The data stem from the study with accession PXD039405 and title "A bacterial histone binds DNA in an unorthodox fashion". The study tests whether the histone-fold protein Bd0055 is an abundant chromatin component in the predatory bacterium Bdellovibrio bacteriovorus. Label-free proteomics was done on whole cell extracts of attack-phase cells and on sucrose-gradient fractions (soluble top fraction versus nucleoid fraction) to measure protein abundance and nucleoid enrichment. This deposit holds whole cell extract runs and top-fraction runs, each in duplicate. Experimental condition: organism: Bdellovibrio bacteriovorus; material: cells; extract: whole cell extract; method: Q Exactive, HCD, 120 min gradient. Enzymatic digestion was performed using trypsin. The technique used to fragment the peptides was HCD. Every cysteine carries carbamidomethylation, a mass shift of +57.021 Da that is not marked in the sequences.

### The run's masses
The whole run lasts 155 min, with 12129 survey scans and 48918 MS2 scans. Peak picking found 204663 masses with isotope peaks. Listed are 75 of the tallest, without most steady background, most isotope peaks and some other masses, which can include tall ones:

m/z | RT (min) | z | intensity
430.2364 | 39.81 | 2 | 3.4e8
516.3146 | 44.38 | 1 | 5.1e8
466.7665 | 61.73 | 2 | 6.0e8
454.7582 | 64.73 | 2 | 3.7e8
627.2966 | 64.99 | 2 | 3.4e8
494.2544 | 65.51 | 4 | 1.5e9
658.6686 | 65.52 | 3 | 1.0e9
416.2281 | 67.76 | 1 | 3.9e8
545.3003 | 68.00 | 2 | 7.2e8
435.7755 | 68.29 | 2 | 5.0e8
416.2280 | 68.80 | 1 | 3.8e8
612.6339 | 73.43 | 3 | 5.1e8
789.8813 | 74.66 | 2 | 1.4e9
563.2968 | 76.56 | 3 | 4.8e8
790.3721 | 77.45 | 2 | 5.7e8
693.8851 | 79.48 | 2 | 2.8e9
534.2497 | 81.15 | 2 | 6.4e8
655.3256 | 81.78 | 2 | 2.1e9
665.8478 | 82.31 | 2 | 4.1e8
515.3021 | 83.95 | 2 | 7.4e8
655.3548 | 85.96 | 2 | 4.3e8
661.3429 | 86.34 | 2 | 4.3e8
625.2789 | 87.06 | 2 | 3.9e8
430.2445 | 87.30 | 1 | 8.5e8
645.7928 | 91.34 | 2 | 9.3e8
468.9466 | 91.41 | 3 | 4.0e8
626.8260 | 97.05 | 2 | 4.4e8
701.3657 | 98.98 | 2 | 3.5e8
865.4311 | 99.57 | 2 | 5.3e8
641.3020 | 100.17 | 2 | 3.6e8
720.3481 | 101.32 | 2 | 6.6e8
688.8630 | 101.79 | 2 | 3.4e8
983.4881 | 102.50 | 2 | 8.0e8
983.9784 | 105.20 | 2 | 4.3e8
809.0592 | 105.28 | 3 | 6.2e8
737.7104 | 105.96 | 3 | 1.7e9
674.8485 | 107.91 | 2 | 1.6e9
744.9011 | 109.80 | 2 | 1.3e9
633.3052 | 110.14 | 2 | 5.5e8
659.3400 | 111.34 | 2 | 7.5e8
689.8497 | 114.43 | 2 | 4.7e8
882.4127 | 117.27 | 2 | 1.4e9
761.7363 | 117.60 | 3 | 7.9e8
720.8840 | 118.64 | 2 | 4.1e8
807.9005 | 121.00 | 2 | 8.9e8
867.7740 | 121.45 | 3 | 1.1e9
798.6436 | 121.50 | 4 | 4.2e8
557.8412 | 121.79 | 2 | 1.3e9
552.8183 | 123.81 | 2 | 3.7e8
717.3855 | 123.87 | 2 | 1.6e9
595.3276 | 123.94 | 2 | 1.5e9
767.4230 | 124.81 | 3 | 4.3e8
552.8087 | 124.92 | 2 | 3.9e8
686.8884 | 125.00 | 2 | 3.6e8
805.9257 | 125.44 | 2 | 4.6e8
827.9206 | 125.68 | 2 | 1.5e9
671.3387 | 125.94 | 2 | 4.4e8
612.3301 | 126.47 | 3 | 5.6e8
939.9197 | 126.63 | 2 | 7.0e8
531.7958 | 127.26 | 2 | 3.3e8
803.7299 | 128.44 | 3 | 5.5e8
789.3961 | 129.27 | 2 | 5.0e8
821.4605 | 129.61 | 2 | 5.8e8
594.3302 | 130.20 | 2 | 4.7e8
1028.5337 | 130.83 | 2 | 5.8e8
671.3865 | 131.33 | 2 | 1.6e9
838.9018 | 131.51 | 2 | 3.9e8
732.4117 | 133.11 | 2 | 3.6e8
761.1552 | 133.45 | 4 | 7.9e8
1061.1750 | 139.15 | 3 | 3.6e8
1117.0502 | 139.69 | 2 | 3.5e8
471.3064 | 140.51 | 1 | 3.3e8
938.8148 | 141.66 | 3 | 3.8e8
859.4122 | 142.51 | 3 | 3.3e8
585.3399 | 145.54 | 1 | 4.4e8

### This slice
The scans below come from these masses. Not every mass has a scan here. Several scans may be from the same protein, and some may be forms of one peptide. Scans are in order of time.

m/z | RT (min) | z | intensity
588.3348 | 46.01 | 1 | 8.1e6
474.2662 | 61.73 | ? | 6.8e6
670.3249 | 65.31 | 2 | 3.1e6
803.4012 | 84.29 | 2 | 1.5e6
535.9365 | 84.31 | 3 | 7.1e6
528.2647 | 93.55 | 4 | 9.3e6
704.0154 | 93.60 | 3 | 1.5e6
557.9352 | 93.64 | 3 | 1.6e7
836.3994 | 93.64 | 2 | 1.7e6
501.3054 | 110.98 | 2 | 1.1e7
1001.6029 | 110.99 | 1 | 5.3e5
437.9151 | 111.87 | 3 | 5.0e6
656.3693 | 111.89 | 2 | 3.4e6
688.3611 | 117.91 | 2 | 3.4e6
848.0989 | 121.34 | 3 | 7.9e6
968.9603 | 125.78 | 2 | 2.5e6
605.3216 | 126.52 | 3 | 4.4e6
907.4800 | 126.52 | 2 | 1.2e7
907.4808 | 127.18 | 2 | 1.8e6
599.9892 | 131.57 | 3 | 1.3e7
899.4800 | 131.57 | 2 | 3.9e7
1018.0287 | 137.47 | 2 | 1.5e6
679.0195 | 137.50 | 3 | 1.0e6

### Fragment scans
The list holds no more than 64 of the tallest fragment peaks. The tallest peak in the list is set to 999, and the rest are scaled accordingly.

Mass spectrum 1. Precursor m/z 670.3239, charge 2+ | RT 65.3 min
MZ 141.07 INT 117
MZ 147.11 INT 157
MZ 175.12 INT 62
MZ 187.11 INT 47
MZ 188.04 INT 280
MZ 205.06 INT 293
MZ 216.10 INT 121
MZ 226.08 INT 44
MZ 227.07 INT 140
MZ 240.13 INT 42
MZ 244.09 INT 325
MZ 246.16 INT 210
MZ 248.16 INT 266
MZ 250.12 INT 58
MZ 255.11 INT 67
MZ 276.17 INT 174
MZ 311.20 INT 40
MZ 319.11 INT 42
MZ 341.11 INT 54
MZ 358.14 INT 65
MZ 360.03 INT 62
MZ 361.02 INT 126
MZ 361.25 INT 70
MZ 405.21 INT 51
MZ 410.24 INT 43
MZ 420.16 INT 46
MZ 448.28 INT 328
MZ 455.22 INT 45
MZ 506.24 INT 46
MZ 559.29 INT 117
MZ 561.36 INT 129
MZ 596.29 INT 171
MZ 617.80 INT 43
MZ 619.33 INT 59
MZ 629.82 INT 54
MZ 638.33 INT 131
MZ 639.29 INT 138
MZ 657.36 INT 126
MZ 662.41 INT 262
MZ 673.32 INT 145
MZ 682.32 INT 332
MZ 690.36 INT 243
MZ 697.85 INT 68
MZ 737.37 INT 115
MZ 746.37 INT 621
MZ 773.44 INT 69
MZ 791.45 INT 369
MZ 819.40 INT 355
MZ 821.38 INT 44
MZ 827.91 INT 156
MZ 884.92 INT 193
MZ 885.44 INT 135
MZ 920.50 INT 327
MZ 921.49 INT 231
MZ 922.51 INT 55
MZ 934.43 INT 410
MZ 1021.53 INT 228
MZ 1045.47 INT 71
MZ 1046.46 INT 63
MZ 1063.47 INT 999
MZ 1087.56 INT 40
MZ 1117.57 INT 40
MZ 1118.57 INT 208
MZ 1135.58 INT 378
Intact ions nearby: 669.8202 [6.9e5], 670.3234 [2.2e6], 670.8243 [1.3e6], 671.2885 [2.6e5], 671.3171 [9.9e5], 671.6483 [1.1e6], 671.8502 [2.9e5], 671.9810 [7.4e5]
Assigned peaks:
141.07 → b2-CH4SO
147.11 → y1
205.06 → b2
248.16 → y2
255.11 → b3-CH4SO
319.11 → b3
361.25 → y3
420.16 → b4
448.28 → y4
559.29 → y10-H2O++
561.36 → y5
638.33 → parent-CH4SO++
662.41 → y6
773.44 → y7-H2O
791.45 → y7
920.50 → y8
1021.53 → y9
1117.57 → y10-H2O
1118.57 → y10-NH3
1135.58 → y10
Interpretation: GM(ox)NTEETLSLTK
Reliability: secure, 99%

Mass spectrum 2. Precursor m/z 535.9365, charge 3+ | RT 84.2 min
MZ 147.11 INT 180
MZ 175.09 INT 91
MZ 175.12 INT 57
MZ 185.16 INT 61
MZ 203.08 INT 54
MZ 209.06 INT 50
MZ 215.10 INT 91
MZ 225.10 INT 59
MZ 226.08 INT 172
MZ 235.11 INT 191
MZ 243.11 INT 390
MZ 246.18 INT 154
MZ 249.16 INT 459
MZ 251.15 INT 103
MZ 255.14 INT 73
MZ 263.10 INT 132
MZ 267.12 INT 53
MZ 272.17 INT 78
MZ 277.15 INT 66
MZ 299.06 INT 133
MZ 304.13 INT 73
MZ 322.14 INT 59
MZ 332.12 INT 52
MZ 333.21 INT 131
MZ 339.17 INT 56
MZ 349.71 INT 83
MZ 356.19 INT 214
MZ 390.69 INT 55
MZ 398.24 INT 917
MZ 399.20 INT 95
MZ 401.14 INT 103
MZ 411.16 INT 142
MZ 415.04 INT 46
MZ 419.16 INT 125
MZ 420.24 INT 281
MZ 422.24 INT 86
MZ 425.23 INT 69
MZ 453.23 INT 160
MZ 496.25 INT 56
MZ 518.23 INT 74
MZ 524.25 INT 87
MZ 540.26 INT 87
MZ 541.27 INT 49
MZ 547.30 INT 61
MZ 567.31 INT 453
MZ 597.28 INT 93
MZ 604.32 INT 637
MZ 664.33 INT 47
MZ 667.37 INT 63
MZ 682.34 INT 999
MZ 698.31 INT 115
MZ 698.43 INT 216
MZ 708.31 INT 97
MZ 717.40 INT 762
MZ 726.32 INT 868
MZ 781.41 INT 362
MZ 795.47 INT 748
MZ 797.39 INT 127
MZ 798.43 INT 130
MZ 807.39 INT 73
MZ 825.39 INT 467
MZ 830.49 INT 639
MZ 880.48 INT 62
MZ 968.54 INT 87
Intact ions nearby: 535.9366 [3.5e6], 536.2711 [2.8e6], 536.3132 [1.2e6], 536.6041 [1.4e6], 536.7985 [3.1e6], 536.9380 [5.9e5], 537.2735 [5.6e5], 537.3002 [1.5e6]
Assigned peaks:
147.11 → y1
175.09 → a2
203.08 → b2
246.18 → y2
304.13 → internal-FSS-H2O
322.14 → internal-FSS
333.21 → y3
411.16 → internal-HSGE
420.24 → y4
425.23 → a4
453.23 → b4
496.25 → y9-H2O++
540.26 → b5
567.31 → y5
597.28 → b6
664.33 → y6-H2O
682.34 → y6
708.31 → b7-H2O
726.32 → b7
781.41 → y7
797.39 → a8
807.39 → b8-H2O
825.39 → b8
880.48 → y8
Interpretation: AMLHSGEVVDFSSVK
Reliability: secure, 99%
Likely interfering peptide: NQLIGQFPR/2 at m/z 536.80, with y1 175.12, b2 243.11, y2 272.17, b3 356.19, y4 547.30, y5 604.32, y6 717.40, y7 830.49

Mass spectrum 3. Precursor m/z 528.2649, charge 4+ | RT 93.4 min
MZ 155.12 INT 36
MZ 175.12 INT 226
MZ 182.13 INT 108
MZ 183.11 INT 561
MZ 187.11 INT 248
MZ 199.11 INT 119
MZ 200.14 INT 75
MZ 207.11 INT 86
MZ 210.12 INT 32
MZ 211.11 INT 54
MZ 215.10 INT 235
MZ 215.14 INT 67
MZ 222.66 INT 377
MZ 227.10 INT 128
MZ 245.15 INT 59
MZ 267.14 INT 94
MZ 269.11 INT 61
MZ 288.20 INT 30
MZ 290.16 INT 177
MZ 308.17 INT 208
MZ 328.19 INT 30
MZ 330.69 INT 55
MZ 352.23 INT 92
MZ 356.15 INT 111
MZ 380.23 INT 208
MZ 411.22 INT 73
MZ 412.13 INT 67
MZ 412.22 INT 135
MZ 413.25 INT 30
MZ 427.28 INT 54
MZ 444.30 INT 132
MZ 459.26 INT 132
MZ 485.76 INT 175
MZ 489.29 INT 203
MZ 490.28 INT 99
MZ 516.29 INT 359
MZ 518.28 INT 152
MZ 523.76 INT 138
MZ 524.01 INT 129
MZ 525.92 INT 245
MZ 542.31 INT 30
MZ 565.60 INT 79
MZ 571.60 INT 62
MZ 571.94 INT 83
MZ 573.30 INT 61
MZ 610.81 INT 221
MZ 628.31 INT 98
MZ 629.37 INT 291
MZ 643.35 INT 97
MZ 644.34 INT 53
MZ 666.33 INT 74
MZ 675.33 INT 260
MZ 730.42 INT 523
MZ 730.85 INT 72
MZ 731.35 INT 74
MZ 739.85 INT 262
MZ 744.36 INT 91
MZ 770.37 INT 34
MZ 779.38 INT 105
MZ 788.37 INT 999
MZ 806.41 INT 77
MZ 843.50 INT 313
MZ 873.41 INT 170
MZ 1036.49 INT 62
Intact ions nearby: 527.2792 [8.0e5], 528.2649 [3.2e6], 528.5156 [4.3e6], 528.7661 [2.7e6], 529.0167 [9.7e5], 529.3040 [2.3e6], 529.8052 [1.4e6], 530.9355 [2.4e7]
Assigned peaks:
175.12 → y1
199.11 → internal-PE-CO
200.14 → a2
210.12 → b2-H2O
211.11 → b2-NH3
222.66 → y3++
227.10 → internal-PE
267.14 → b3-H2O
308.17 → internal-GLH
330.69 → y5++
356.15 → internal-PEE
380.23 → b4-H2O
412.22 → y6++
427.28 → y3-NH3
444.30 → y3
485.76 → y7++
523.76 → parent-H2O++++
524.01 → parent-NH3++++
525.92 → y12+++
571.60 → y13+++
571.94 → y13+++ isotope
610.81 → y9++
628.31 → y15+++
643.35 → y5-NH3
666.33 → y10-H2O++
675.33 → y10++
730.85 → y11-H2O++
731.35 → y11-H2O++ isotope
739.85 → y11++
744.36 → b7-NH3
779.38 → y12-H2O++
788.37 → y12++
806.41 → y6-NH3
873.41 → b8-NH3
Interpretation: QVGLHPEEYSFYTDLRR
Reliability: secure, 99%

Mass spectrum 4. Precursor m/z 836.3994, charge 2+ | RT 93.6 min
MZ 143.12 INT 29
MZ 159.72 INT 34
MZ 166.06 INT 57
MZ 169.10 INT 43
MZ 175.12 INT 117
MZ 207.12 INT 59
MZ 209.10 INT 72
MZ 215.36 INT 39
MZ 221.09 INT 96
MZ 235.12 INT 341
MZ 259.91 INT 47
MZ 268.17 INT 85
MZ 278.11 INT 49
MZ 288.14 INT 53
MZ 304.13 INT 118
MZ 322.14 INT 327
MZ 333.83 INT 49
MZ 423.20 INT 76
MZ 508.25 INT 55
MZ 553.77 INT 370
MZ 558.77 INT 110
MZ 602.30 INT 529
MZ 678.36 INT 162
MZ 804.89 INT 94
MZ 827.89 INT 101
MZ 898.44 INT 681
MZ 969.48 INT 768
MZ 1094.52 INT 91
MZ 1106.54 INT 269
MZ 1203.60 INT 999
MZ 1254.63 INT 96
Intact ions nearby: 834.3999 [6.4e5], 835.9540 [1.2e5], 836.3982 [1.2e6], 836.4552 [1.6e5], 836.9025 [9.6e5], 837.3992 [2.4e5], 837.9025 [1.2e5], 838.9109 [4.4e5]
Assigned peaks:
175.12 → y1
207.12 → internal-PH-CO
209.10 → internal-HA
221.09 → b2
235.12 → internal-PH
278.11 → internal-GYG
304.13 → b3-H2O
322.14 → b3
508.25 → y4
553.77 → y10++
602.30 → y11++
678.36 → y6
827.89 → parent-NH3++
898.44 → y8
969.48 → y9
1106.54 → y10
1203.60 → y11
Interpretation: YGTFPHAGYGLGFER
Reliability: secure, 99%

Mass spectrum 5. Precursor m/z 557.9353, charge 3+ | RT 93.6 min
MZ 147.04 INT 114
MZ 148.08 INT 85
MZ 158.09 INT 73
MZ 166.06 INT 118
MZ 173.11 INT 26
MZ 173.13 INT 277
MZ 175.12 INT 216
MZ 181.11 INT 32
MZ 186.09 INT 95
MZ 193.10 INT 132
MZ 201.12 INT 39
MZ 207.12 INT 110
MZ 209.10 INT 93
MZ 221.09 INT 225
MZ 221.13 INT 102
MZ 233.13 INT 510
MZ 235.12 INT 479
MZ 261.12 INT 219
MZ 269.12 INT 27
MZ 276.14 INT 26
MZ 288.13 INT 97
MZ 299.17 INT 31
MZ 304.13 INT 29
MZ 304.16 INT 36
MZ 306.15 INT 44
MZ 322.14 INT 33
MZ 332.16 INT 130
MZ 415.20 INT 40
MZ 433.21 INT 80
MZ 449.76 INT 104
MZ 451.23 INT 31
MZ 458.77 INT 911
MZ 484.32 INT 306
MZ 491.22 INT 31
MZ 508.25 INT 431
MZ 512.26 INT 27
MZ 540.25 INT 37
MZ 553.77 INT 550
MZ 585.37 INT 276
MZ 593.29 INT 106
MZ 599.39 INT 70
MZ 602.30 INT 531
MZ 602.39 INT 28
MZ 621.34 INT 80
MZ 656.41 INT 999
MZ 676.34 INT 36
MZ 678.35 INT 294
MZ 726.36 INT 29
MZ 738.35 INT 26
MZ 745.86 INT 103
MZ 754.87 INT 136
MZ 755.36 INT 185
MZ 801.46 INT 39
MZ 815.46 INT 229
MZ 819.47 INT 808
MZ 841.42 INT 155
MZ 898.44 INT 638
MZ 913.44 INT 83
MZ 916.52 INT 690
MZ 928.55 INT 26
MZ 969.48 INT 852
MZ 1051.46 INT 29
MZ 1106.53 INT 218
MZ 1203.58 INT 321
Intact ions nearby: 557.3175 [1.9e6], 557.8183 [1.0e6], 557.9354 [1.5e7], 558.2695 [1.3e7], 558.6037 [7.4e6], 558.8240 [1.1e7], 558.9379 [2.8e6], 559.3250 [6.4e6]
Same neutral mass as scan 4, at another charge and at about the same time. Shared peaks include scan 4's y1, y4, y6, y8, y9, y10, y10++ and y11++.
Assigned peaks:
158.09 → y1-NH3
175.12 → y1
181.11 → internal-HA-CO
193.10 → a2
207.12 → internal-PH-CO
209.10 → internal-HA
221.09 → b2
235.12 → internal-PH
304.13 → b3-H2O
304.16 → y2
306.15 → internal-PHA
322.14 → b3
451.23 → y3
491.22 → y4-NH3
508.25 → y4
553.77 → y10++
593.29 → y11-H2O++
602.30 → y11++
621.34 → y5
678.35 → y6
726.36 → y13++
745.86 → y14-H2O++
754.87 → y14++
755.36 → y14++ isotope
841.42 → y7
898.44 → y8
969.48 → y9
1051.46 → b10
1106.53 → y10
Interpretation: YGTFPHAGYGLGFER
Reliability: secure, 99%
Likely interfering peptide: SLPYATPLVR/2 at m/z 558.82, with b2 201.12, y4 484.32, y5 585.37, y6 656.41, y7 819.47, y8 916.52

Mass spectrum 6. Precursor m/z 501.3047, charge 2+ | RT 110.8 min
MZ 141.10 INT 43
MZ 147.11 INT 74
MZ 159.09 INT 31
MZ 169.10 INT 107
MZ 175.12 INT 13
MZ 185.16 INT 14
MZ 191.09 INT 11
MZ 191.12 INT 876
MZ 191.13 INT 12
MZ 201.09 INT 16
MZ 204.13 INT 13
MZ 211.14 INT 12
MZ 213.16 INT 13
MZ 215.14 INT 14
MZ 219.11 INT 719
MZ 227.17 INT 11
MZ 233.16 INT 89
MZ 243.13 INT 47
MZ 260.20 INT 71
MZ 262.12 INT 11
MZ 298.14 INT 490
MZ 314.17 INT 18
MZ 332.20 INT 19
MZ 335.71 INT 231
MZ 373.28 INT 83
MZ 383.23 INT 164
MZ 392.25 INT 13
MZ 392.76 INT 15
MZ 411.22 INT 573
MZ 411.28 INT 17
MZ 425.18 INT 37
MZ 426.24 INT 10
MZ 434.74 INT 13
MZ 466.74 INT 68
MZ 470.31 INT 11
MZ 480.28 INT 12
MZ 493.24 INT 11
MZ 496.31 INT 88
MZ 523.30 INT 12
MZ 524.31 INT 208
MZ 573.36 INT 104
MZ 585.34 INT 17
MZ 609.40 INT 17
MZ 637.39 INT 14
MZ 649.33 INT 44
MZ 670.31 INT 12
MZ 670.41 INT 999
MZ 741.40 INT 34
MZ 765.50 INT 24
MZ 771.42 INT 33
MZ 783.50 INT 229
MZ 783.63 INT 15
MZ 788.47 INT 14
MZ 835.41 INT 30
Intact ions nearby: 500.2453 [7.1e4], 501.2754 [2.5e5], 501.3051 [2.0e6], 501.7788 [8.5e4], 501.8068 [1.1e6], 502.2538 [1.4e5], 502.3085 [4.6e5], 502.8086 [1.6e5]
Assigned peaks:
141.10 → internal-PA-CO
147.11 → y1
169.10 → internal-PA
191.12 → a2
201.09 → internal-AE
211.14 → internal-LP
215.14 → internal-EI-CO
219.11 → b2
227.17 → internal-II
243.13 → internal-EI
260.20 → y2
298.14 → internal-PAE
314.17 → internal-AEI
332.20 → b3
335.71 → y6++
373.28 → y3
392.25 → y7++
411.22 → internal-LPAE
524.31 → internal-PAEII
573.36 → y5
670.41 → y6
783.50 → y7
Interpretation: AFLPAEIIK
Reliability: secure, 99%

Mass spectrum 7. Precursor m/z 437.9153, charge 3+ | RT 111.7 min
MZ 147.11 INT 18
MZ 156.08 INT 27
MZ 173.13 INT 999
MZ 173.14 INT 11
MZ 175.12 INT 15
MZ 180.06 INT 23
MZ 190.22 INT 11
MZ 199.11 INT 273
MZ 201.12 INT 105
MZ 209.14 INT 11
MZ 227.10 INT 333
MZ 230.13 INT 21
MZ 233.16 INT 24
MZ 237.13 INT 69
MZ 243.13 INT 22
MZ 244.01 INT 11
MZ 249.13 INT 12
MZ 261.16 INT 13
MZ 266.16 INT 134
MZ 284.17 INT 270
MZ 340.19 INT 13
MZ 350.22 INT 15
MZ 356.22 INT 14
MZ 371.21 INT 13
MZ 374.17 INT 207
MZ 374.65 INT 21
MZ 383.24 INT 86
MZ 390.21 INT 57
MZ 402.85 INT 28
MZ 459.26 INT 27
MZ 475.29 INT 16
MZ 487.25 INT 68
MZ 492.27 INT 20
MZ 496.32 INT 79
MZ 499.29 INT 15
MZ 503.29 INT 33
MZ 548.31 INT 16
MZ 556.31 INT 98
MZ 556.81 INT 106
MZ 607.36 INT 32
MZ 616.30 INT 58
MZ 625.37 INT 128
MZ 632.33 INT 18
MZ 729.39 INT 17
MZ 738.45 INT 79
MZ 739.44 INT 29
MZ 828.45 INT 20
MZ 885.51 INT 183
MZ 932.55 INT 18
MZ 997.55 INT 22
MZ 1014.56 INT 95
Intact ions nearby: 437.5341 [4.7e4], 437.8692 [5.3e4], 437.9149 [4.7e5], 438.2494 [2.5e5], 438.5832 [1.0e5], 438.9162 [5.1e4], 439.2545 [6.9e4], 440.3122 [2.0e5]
Assigned peaks:
147.11 → y1
173.13 → a2
199.11 → internal-PE-CO
201.12 → b2
209.14 → internal-VH-CO
227.10 → internal-PE
233.16 → internal-FI-CO
237.13 → internal-VH
243.13 → internal-IE
261.16 → internal-FI
266.16 → y2-H2O
284.17 → y2
340.19 → internal-LPE
356.22 → internal-IEL
374.17 → internal-PEF
383.24 → y3
487.25 → internal-LPEF
496.32 → y4
556.31 → y9++
556.81 → y9++ isotope
607.36 → y5-H2O
616.30 → internal-PEFIE
625.37 → y5
738.45 → y6
885.51 → y7
997.55 → y8-NH3
1014.56 → y8
Interpretation: SLPEFIELVHK
Reliability: secure, 99%

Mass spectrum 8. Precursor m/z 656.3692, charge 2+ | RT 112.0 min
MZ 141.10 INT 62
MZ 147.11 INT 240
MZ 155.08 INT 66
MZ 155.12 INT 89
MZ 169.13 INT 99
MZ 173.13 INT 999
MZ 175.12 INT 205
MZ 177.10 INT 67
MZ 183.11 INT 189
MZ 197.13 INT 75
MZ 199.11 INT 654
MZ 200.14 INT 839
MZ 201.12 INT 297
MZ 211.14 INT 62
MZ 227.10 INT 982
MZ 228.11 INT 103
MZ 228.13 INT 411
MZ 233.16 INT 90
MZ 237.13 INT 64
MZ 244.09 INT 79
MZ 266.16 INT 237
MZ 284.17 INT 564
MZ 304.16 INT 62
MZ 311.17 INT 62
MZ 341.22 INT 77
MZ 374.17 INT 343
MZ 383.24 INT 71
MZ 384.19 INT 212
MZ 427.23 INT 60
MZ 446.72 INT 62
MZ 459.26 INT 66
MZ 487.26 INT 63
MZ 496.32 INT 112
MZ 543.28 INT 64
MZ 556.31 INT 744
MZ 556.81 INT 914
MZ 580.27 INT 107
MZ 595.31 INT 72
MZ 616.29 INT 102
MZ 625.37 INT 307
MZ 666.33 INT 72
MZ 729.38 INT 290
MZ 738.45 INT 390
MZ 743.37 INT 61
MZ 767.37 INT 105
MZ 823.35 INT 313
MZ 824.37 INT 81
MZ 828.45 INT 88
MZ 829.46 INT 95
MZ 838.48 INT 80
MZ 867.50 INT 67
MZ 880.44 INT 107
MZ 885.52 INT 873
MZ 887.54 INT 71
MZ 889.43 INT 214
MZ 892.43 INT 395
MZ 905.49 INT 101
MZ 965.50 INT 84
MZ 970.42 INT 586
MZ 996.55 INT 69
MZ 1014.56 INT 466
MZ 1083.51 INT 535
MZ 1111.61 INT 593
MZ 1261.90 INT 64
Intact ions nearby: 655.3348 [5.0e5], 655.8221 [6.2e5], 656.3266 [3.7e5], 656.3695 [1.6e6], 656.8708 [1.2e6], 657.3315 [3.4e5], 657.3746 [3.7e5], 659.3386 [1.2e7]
The same neutral mass as scan 7, in a different charge state and at about the same time. Recurring here: that scan's y2, y3, y4, y5, y6, y7, y8 and y9++.
Assigned peaks:
147.11 → y1
173.13 → a2
183.11 → b2-H2O
201.12 → b2
266.16 → y2-H2O
284.17 → y2
374.17 → internal-PEF
383.24 → y3
487.26 → internal-LPEF
496.32 → y4
556.31 → y9++
556.81 → y9++ isotope
616.29 → internal-PEFIE
625.37 → y5
729.38 → internal-PEFIEL
738.45 → y6
867.50 → y7-H2O
885.52 → y7
996.55 → y8-H2O
1014.56 → y8
1111.61 → y9
Interpretation: SLPEFIELVHK
Reliability: secure, 99%

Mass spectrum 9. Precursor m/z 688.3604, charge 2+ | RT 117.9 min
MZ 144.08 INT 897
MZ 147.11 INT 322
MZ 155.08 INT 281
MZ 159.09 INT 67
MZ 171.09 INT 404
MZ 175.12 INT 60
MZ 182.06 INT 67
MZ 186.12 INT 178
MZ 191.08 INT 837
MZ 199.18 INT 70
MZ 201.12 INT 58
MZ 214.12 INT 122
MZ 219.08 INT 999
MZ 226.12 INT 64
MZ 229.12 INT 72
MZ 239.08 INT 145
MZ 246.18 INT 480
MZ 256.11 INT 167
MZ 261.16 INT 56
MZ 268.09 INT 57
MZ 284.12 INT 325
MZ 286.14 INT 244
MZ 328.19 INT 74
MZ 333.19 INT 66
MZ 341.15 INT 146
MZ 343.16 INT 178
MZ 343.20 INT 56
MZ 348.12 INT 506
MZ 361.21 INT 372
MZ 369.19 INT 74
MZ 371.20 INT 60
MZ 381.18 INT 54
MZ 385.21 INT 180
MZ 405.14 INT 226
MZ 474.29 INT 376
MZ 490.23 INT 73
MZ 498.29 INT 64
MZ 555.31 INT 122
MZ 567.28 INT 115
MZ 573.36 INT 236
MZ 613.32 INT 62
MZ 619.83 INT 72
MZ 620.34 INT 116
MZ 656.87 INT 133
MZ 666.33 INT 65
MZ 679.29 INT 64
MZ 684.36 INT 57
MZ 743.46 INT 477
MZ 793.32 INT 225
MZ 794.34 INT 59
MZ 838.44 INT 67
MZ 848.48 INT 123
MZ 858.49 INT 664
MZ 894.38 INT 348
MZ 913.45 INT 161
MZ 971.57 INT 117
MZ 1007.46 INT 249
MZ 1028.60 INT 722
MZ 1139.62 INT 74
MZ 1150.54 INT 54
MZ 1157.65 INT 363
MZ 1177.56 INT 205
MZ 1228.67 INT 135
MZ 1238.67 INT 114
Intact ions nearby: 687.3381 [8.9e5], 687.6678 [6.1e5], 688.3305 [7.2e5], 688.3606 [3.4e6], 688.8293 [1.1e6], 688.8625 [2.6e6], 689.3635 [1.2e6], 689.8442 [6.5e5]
Assigned peaks:
147.11 → y1
155.08 → b2-CH4SO
191.08 → a2
201.12 → internal-ID-CO
219.08 → b2
229.12 → internal-ID
246.18 → y2
284.12 → b3-CH4SO
286.14 → internal-GID
328.19 → internal-VLD
341.15 → b4-CH4SO
343.16 → internal-GIDG
343.20 → y3-H2O
348.12 → b3
361.21 → y3
385.21 → internal-DGLV
405.14 → b4
474.29 → y4
573.36 → y5
743.46 → y7
858.49 → y8
971.57 → y9
1028.60 → y10
1139.62 → y11-H2O
1157.65 → y11
1228.67 → y12
Interpretation: M(ox)AEGIDGLVLDVK
Reliability: secure, 99%

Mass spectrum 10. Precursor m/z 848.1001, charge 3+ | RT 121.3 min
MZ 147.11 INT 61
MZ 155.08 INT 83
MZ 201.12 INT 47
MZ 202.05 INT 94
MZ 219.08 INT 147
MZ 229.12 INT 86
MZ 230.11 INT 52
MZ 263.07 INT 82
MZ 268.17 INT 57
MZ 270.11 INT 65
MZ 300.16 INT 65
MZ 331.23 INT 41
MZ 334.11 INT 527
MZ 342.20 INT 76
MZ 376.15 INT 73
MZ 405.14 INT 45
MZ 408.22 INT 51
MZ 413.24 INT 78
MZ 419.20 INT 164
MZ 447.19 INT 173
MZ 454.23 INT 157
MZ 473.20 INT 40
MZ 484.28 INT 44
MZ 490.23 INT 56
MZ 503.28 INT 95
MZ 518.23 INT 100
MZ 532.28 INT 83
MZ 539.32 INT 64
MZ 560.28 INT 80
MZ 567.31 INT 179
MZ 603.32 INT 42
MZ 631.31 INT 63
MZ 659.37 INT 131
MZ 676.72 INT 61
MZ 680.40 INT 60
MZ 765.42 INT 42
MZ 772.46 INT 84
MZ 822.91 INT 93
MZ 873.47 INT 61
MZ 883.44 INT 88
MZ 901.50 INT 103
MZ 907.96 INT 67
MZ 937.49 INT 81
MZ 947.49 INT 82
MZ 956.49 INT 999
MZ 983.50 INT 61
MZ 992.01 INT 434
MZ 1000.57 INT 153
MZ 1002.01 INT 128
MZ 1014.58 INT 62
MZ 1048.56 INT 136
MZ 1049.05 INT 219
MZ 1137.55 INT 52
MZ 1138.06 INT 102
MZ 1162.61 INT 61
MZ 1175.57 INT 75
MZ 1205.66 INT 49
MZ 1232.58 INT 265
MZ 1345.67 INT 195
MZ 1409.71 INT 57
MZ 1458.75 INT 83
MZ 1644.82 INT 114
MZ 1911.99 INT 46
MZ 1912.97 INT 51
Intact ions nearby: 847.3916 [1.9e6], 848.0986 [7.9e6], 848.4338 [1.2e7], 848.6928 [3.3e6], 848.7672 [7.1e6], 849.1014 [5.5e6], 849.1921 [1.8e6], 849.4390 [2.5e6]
Assigned peaks:
147.11 → y1
155.08 → b2-CH4SO
201.12 → internal-DL-CO
219.08 → b2
229.12 → internal-DL
263.07 → internal-M(ox)D
268.17 → internal-PGI
270.11 → b3-CH4SO
300.16 → internal-IGE
334.11 → b3
342.20 → internal-DLL
376.15 → internal-M(ox)DL
413.24 → internal-DLLA
419.20 → a4
447.19 → b4
454.23 → internal-PGIGE
503.28 → y4
532.28 → a5
560.28 → b5
567.31 → b6-CH4SO
603.32 → a6
631.31 → b6
822.91 → y15++
907.96 → y17++
947.49 → y18-H2O++
956.49 → y18++
983.50 → y19-NH3++
992.01 → y19++
1048.56 → y20++
1049.05 → y20++ isotope
1162.61 → y22++
1175.57 → y10
1232.58 → y11
1345.67 → y12
1458.75 → y13
1644.82 → y15
1911.99 → y18
Interpretation: AM(ox)DLLAPGIGEIIGGSQREDNLEK
Reliability: secure, 99%

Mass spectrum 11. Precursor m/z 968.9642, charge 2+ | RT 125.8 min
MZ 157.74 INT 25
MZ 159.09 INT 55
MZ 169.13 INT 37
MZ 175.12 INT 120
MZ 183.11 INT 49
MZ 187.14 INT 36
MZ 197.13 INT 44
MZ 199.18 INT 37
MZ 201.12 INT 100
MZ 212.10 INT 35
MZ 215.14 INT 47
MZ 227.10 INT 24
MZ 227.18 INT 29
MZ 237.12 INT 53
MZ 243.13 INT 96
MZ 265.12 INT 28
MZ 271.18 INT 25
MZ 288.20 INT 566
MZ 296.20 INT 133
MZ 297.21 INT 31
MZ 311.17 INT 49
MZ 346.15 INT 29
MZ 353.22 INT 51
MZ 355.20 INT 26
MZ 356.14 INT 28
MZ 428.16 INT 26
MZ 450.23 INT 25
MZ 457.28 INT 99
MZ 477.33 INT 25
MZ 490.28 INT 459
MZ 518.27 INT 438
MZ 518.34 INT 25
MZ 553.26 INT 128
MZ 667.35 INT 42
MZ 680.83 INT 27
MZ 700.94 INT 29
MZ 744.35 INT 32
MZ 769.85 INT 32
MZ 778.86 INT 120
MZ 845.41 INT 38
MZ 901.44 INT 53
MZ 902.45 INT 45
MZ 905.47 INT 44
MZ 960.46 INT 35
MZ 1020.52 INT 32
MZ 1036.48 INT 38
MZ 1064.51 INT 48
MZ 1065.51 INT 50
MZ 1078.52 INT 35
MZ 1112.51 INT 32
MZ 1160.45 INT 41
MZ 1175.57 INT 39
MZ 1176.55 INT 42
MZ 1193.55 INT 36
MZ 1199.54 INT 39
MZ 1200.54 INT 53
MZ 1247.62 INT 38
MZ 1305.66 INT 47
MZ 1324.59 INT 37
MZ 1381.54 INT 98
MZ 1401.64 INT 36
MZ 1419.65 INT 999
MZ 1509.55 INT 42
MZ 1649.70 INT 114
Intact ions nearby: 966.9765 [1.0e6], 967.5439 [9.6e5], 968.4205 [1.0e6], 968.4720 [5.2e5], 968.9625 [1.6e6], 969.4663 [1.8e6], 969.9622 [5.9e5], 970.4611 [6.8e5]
Assigned peaks:
175.12 → y1
183.11 → a2
227.10 → internal-PE
237.12 → internal-YT-CO
265.12 → internal-YT
271.18 → y2-NH3
288.20 → y2
490.28 → a5
518.27 → b5
553.26 → b10-H2O++
667.35 → y5
744.35 → b7
769.85 → y12-H2O++
778.86 → y12++
901.44 → y7
960.46 → parent-NH3++
1036.48 → b9
1064.51 → y8
1065.51 → y8 isotope
1193.55 → y9
1401.64 → y11-H2O
1419.65 → y11
1649.70 → b14
Interpretation: (pyro)-QVGLHPEEYSFYTDLR
Reliability: probable, 90%

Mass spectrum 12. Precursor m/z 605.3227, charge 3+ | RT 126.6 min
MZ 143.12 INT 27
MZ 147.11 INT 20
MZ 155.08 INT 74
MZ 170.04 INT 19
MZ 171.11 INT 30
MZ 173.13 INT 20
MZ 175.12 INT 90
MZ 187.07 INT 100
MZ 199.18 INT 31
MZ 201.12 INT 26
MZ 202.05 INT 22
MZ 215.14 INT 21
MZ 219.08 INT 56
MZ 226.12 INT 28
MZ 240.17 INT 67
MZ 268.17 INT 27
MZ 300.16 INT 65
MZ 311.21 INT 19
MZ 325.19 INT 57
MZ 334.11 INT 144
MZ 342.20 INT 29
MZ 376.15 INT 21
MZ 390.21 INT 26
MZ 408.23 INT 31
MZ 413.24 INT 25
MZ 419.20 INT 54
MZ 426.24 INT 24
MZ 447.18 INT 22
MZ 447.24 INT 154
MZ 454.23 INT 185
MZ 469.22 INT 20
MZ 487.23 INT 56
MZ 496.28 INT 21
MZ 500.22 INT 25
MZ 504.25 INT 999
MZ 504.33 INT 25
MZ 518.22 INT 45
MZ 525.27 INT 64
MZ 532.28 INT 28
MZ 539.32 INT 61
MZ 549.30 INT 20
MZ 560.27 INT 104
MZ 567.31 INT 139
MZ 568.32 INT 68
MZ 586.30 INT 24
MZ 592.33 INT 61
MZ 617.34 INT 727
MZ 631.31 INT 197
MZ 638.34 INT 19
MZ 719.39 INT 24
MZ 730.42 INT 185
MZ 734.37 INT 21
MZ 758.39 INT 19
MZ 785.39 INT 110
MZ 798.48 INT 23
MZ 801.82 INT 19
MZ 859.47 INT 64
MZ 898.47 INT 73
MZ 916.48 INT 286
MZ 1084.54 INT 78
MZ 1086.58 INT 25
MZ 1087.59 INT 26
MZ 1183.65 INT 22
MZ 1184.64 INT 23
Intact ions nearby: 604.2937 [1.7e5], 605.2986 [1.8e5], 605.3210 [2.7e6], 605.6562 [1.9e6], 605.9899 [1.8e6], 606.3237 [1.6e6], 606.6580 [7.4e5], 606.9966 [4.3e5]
Compared with scan 10, this peptide measures about 728.33 Da lighter. The peaks in common include that scan's b2, b3, b5 and b6. Shifted by that mass: scan 10's y10 to 447.24 (y4 here), y11 to 504.25 (y5 here), y12 to 617.34 (y6 here), y13 to 730.42 (y7 here), y15 to 916.48 (y9 here).
Assigned peaks:
143.12 → internal-GI-CO
155.08 → b2-CH4SO
171.11 → internal-GI
175.12 → y1
187.07 → internal-GE
219.08 → b2
226.12 → internal-APG
268.17 → internal-PGI
300.16 → internal-IGE
325.19 → internal-PGIG
334.11 → b3
342.20 → internal-DLL
376.15 → internal-M(ox)DL
390.21 → y3
413.24 → internal-DLLA
447.24 → y4
454.23 → internal-PGIGE
487.23 → y5-NH3
496.28 → b5-CH4SO
504.25 → y5
532.28 → a5
560.27 → b5
567.31 → b6-CH4SO
592.33 → y12++
617.34 → y6
631.31 → b6
730.42 → y7
785.39 → b8
859.47 → y8
898.47 → b9
916.48 → y9
1084.54 → b11
1086.58 → y11
1087.59 → y11 isotope
1183.65 → y12
Interpretation: AM(ox)DLLAPGIGEIIGGSQR
Reliability: secure, 99%

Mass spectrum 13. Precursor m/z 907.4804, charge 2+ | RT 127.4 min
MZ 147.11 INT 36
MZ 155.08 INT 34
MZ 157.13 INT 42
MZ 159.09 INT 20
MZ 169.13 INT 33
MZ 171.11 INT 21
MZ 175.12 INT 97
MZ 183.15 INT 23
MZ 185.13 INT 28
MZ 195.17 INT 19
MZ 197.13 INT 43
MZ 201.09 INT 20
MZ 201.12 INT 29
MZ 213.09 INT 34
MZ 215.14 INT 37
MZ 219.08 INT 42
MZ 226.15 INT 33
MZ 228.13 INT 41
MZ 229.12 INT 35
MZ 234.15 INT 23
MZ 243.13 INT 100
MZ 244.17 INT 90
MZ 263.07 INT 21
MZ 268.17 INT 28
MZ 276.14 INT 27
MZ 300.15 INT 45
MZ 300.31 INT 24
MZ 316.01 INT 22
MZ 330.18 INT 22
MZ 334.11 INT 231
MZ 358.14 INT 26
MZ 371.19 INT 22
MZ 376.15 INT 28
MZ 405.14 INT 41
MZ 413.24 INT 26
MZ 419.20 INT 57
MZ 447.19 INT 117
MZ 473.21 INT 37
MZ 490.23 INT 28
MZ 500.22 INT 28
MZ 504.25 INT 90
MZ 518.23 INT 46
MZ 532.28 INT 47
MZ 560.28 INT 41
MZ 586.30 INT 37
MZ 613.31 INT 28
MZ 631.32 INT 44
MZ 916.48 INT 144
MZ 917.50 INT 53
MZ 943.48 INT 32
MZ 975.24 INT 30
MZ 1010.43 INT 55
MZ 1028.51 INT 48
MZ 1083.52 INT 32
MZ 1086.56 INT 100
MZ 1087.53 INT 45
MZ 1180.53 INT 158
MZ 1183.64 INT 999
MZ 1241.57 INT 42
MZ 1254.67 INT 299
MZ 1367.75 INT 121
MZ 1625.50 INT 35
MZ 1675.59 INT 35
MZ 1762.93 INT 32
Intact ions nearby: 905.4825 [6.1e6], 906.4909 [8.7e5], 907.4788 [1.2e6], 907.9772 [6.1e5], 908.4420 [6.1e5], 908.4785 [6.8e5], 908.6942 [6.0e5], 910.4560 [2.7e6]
Same neutral mass as scan 12, at another charge. Shared peaks include that scan's b2, b3, b5, b6, y1, y5, y9 and y12.
Assigned peaks:
155.08 → b2-CH4SO
157.13 → internal-LA-CO
171.11 → internal-GI
175.12 → y1
185.13 → internal-LA
201.12 → internal-DL-CO
215.14 → internal-EI-CO
219.08 → b2
228.13 → internal-GIG
229.12 → internal-DL
243.13 → internal-EI
263.07 → internal-M(ox)D
268.17 → internal-PGI
300.15 → internal-IGE
334.11 → b3
376.15 → internal-M(ox)DL
413.24 → internal-DLLA
419.20 → a4
447.19 → b4
504.25 → y5
532.28 → a5
560.28 → b5
613.31 → b6-H2O
631.32 → b6
916.48 → y9
1183.64 → y12
1254.67 → y13
1367.75 → y14
Interpretation: AM(ox)DLLAPGIGEIIGGSQR
Reliability: probable, 90%

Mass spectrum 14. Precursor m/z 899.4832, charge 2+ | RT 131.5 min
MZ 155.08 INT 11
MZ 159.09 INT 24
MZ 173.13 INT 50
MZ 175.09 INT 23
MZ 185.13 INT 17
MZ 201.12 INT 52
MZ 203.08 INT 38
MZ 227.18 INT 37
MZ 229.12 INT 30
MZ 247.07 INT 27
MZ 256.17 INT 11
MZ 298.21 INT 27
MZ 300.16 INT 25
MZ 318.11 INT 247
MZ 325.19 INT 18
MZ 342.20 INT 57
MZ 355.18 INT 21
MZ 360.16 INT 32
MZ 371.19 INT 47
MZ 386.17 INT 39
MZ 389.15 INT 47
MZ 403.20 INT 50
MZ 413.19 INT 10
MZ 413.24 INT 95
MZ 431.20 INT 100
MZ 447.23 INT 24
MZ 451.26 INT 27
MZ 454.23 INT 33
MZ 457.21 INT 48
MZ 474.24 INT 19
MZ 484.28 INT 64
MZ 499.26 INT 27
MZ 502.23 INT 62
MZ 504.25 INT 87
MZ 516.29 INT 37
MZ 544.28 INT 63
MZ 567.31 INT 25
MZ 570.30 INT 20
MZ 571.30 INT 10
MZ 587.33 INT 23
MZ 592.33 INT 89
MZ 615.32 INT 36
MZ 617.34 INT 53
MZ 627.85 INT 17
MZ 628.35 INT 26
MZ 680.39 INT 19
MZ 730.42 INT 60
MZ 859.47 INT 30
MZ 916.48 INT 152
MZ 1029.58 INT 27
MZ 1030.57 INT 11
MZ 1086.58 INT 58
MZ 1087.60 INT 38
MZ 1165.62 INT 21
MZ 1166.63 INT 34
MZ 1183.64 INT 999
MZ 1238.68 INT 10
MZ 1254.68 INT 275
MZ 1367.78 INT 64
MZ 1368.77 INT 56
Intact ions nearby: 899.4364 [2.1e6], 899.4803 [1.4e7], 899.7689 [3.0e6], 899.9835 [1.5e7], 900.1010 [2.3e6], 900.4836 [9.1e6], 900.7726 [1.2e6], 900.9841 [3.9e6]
Compared with scan 13, this peptide measures about 15.99 Da lighter. Shared peaks include that scan's y5, y9, y12 and y13. Moved by the same mass: that scan's b2 to 203.08, b3 to 318.11, b4 to 431.20, b5 to 544.28, b6 to 615.32.
Assigned peaks:
155.08 → internal-PG
175.09 → a2
185.13 → internal-LA
201.12 → internal-DL-CO
203.08 → b2
227.18 → internal-LL
229.12 → internal-DL
247.07 → internal-MD
298.21 → internal-LLA
300.16 → internal-IGE
318.11 → b3
325.19 → internal-PGIG
342.20 → internal-DLL
360.16 → internal-MDL
403.20 → a4
413.19 → b4-H2O
413.24 → internal-DLLA
431.20 → b4
447.23 → y4
454.23 → internal-PGIGE
504.25 → y5
516.29 → a5
544.28 → b5
567.31 → internal-PGIGEI
587.33 → a6
592.33 → y12++
615.32 → b6
617.34 → y6
627.85 → y13++
628.35 → y13++ isotope
730.42 → y7
859.47 → y8
916.48 → y9
1029.58 → y10
1086.58 → y11
1166.63 → y12-NH3
1183.64 → y12
1254.68 → y13
Interpretation: AMDLLAPGIGEIIGGSQR
Reliability: secure, 99%

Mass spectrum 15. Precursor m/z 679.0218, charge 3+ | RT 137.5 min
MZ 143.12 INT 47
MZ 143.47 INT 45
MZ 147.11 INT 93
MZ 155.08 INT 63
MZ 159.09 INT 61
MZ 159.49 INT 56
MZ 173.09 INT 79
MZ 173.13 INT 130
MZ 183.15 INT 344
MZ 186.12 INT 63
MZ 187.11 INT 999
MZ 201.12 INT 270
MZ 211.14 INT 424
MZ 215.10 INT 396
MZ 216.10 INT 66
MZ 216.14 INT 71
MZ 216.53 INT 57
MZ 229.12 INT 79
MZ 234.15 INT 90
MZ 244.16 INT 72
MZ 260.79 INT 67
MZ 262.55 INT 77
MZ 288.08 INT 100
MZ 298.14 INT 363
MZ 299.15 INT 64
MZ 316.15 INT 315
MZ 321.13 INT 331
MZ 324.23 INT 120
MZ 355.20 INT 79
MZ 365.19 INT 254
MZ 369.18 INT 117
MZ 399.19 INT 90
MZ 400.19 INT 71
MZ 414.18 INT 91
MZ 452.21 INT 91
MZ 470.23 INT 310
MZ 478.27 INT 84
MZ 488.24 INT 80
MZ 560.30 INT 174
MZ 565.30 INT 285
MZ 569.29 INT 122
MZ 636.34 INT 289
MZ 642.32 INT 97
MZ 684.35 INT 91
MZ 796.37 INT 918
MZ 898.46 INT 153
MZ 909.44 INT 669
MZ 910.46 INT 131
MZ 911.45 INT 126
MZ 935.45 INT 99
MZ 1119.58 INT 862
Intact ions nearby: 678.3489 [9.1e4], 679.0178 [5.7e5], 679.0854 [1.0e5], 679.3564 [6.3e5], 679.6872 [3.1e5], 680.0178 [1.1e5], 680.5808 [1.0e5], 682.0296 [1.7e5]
Assigned peaks:
147.11 → y1
155.08 → internal-TA-H2O
173.09 → internal-TA
173.13 → internal-VT-CO
183.15 → internal-LP-CO
187.11 → a2
201.12 → internal-VT
211.14 → internal-LP
215.10 → b2
216.14 → y2-H2O
229.12 → internal-VE
234.15 → y2
298.14 → b3-H2O
316.15 → b3
324.23 → internal-LPL
365.19 → y3
369.18 → b4-H2O
470.23 → b5-H2O
478.27 → y4
488.24 → b5
560.30 → y10++
565.30 → y5
569.29 → b6-H2O
636.34 → y6
796.37 → y7
898.46 → b9-H2O
909.44 → y8
1119.58 → y10
Interpretation: DVTATVESLPLICASIMSK
Reliability: secure, 99%

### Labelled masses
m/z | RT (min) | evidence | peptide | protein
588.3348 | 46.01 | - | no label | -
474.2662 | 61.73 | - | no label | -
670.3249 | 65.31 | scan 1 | GM(ox)NTEETLSLTK | pdp
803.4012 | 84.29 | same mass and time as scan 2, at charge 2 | AMLHSGEVVDFSSVK | pdp
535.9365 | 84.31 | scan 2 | AMLHSGEVVDFSSVK | pdp
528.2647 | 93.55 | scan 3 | QVGLHPEEYSFYTDLRR | asnS
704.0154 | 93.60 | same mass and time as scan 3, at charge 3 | QVGLHPEEYSFYTDLRR | asnS
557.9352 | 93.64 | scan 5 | YGTFPHAGYGLGFER | asnS
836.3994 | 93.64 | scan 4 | YGTFPHAGYGLGFER | asnS
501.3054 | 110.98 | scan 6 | AFLPAEIIK | pdp
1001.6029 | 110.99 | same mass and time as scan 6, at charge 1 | AFLPAEIIK | pdp
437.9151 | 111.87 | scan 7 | SLPEFIELVHK | pdp
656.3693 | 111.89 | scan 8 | SLPEFIELVHK | pdp
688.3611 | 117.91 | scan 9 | M(ox)AEGIDGLVLDVK | pdp
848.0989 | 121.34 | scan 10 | AM(ox)DLLAPGIGEIIGGSQREDNLEK | asnS
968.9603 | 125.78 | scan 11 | (pyro)-QVGLHPEEYSFYTDLR | asnS
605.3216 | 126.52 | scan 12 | AM(ox)DLLAPGIGEIIGGSQR | asnS
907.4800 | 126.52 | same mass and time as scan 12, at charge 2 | AM(ox)DLLAPGIGEIIGGSQR | asnS
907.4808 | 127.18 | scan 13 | AM(ox)DLLAPGIGEIIGGSQR | asnS
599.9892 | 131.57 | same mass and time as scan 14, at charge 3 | AMDLLAPGIGEIIGGSQR | asnS
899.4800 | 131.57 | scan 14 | AMDLLAPGIGEIIGGSQR | asnS
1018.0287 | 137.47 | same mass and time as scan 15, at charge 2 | DVTATVESLPLICASIMSK | pdp
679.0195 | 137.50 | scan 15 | DVTATVESLPLICASIMSK | pdp

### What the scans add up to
- Scans 1, 2, 6, 7, 8, 9 and 15: 6 peptides of thymidine phosphorylase (pdp, Q6MGR7). These scans cover residues 2-10, 51-77, 137-147, 171-189 and 191-203 of its 439 residues.
- Scans 3, 4, 5, 10, 11, 12, 13 and 14: 5 peptides of Asparagine--tRNA ligase (asnS, Q6MP15). These scans cover residues 427-450 and 457-488 of its 514 residues.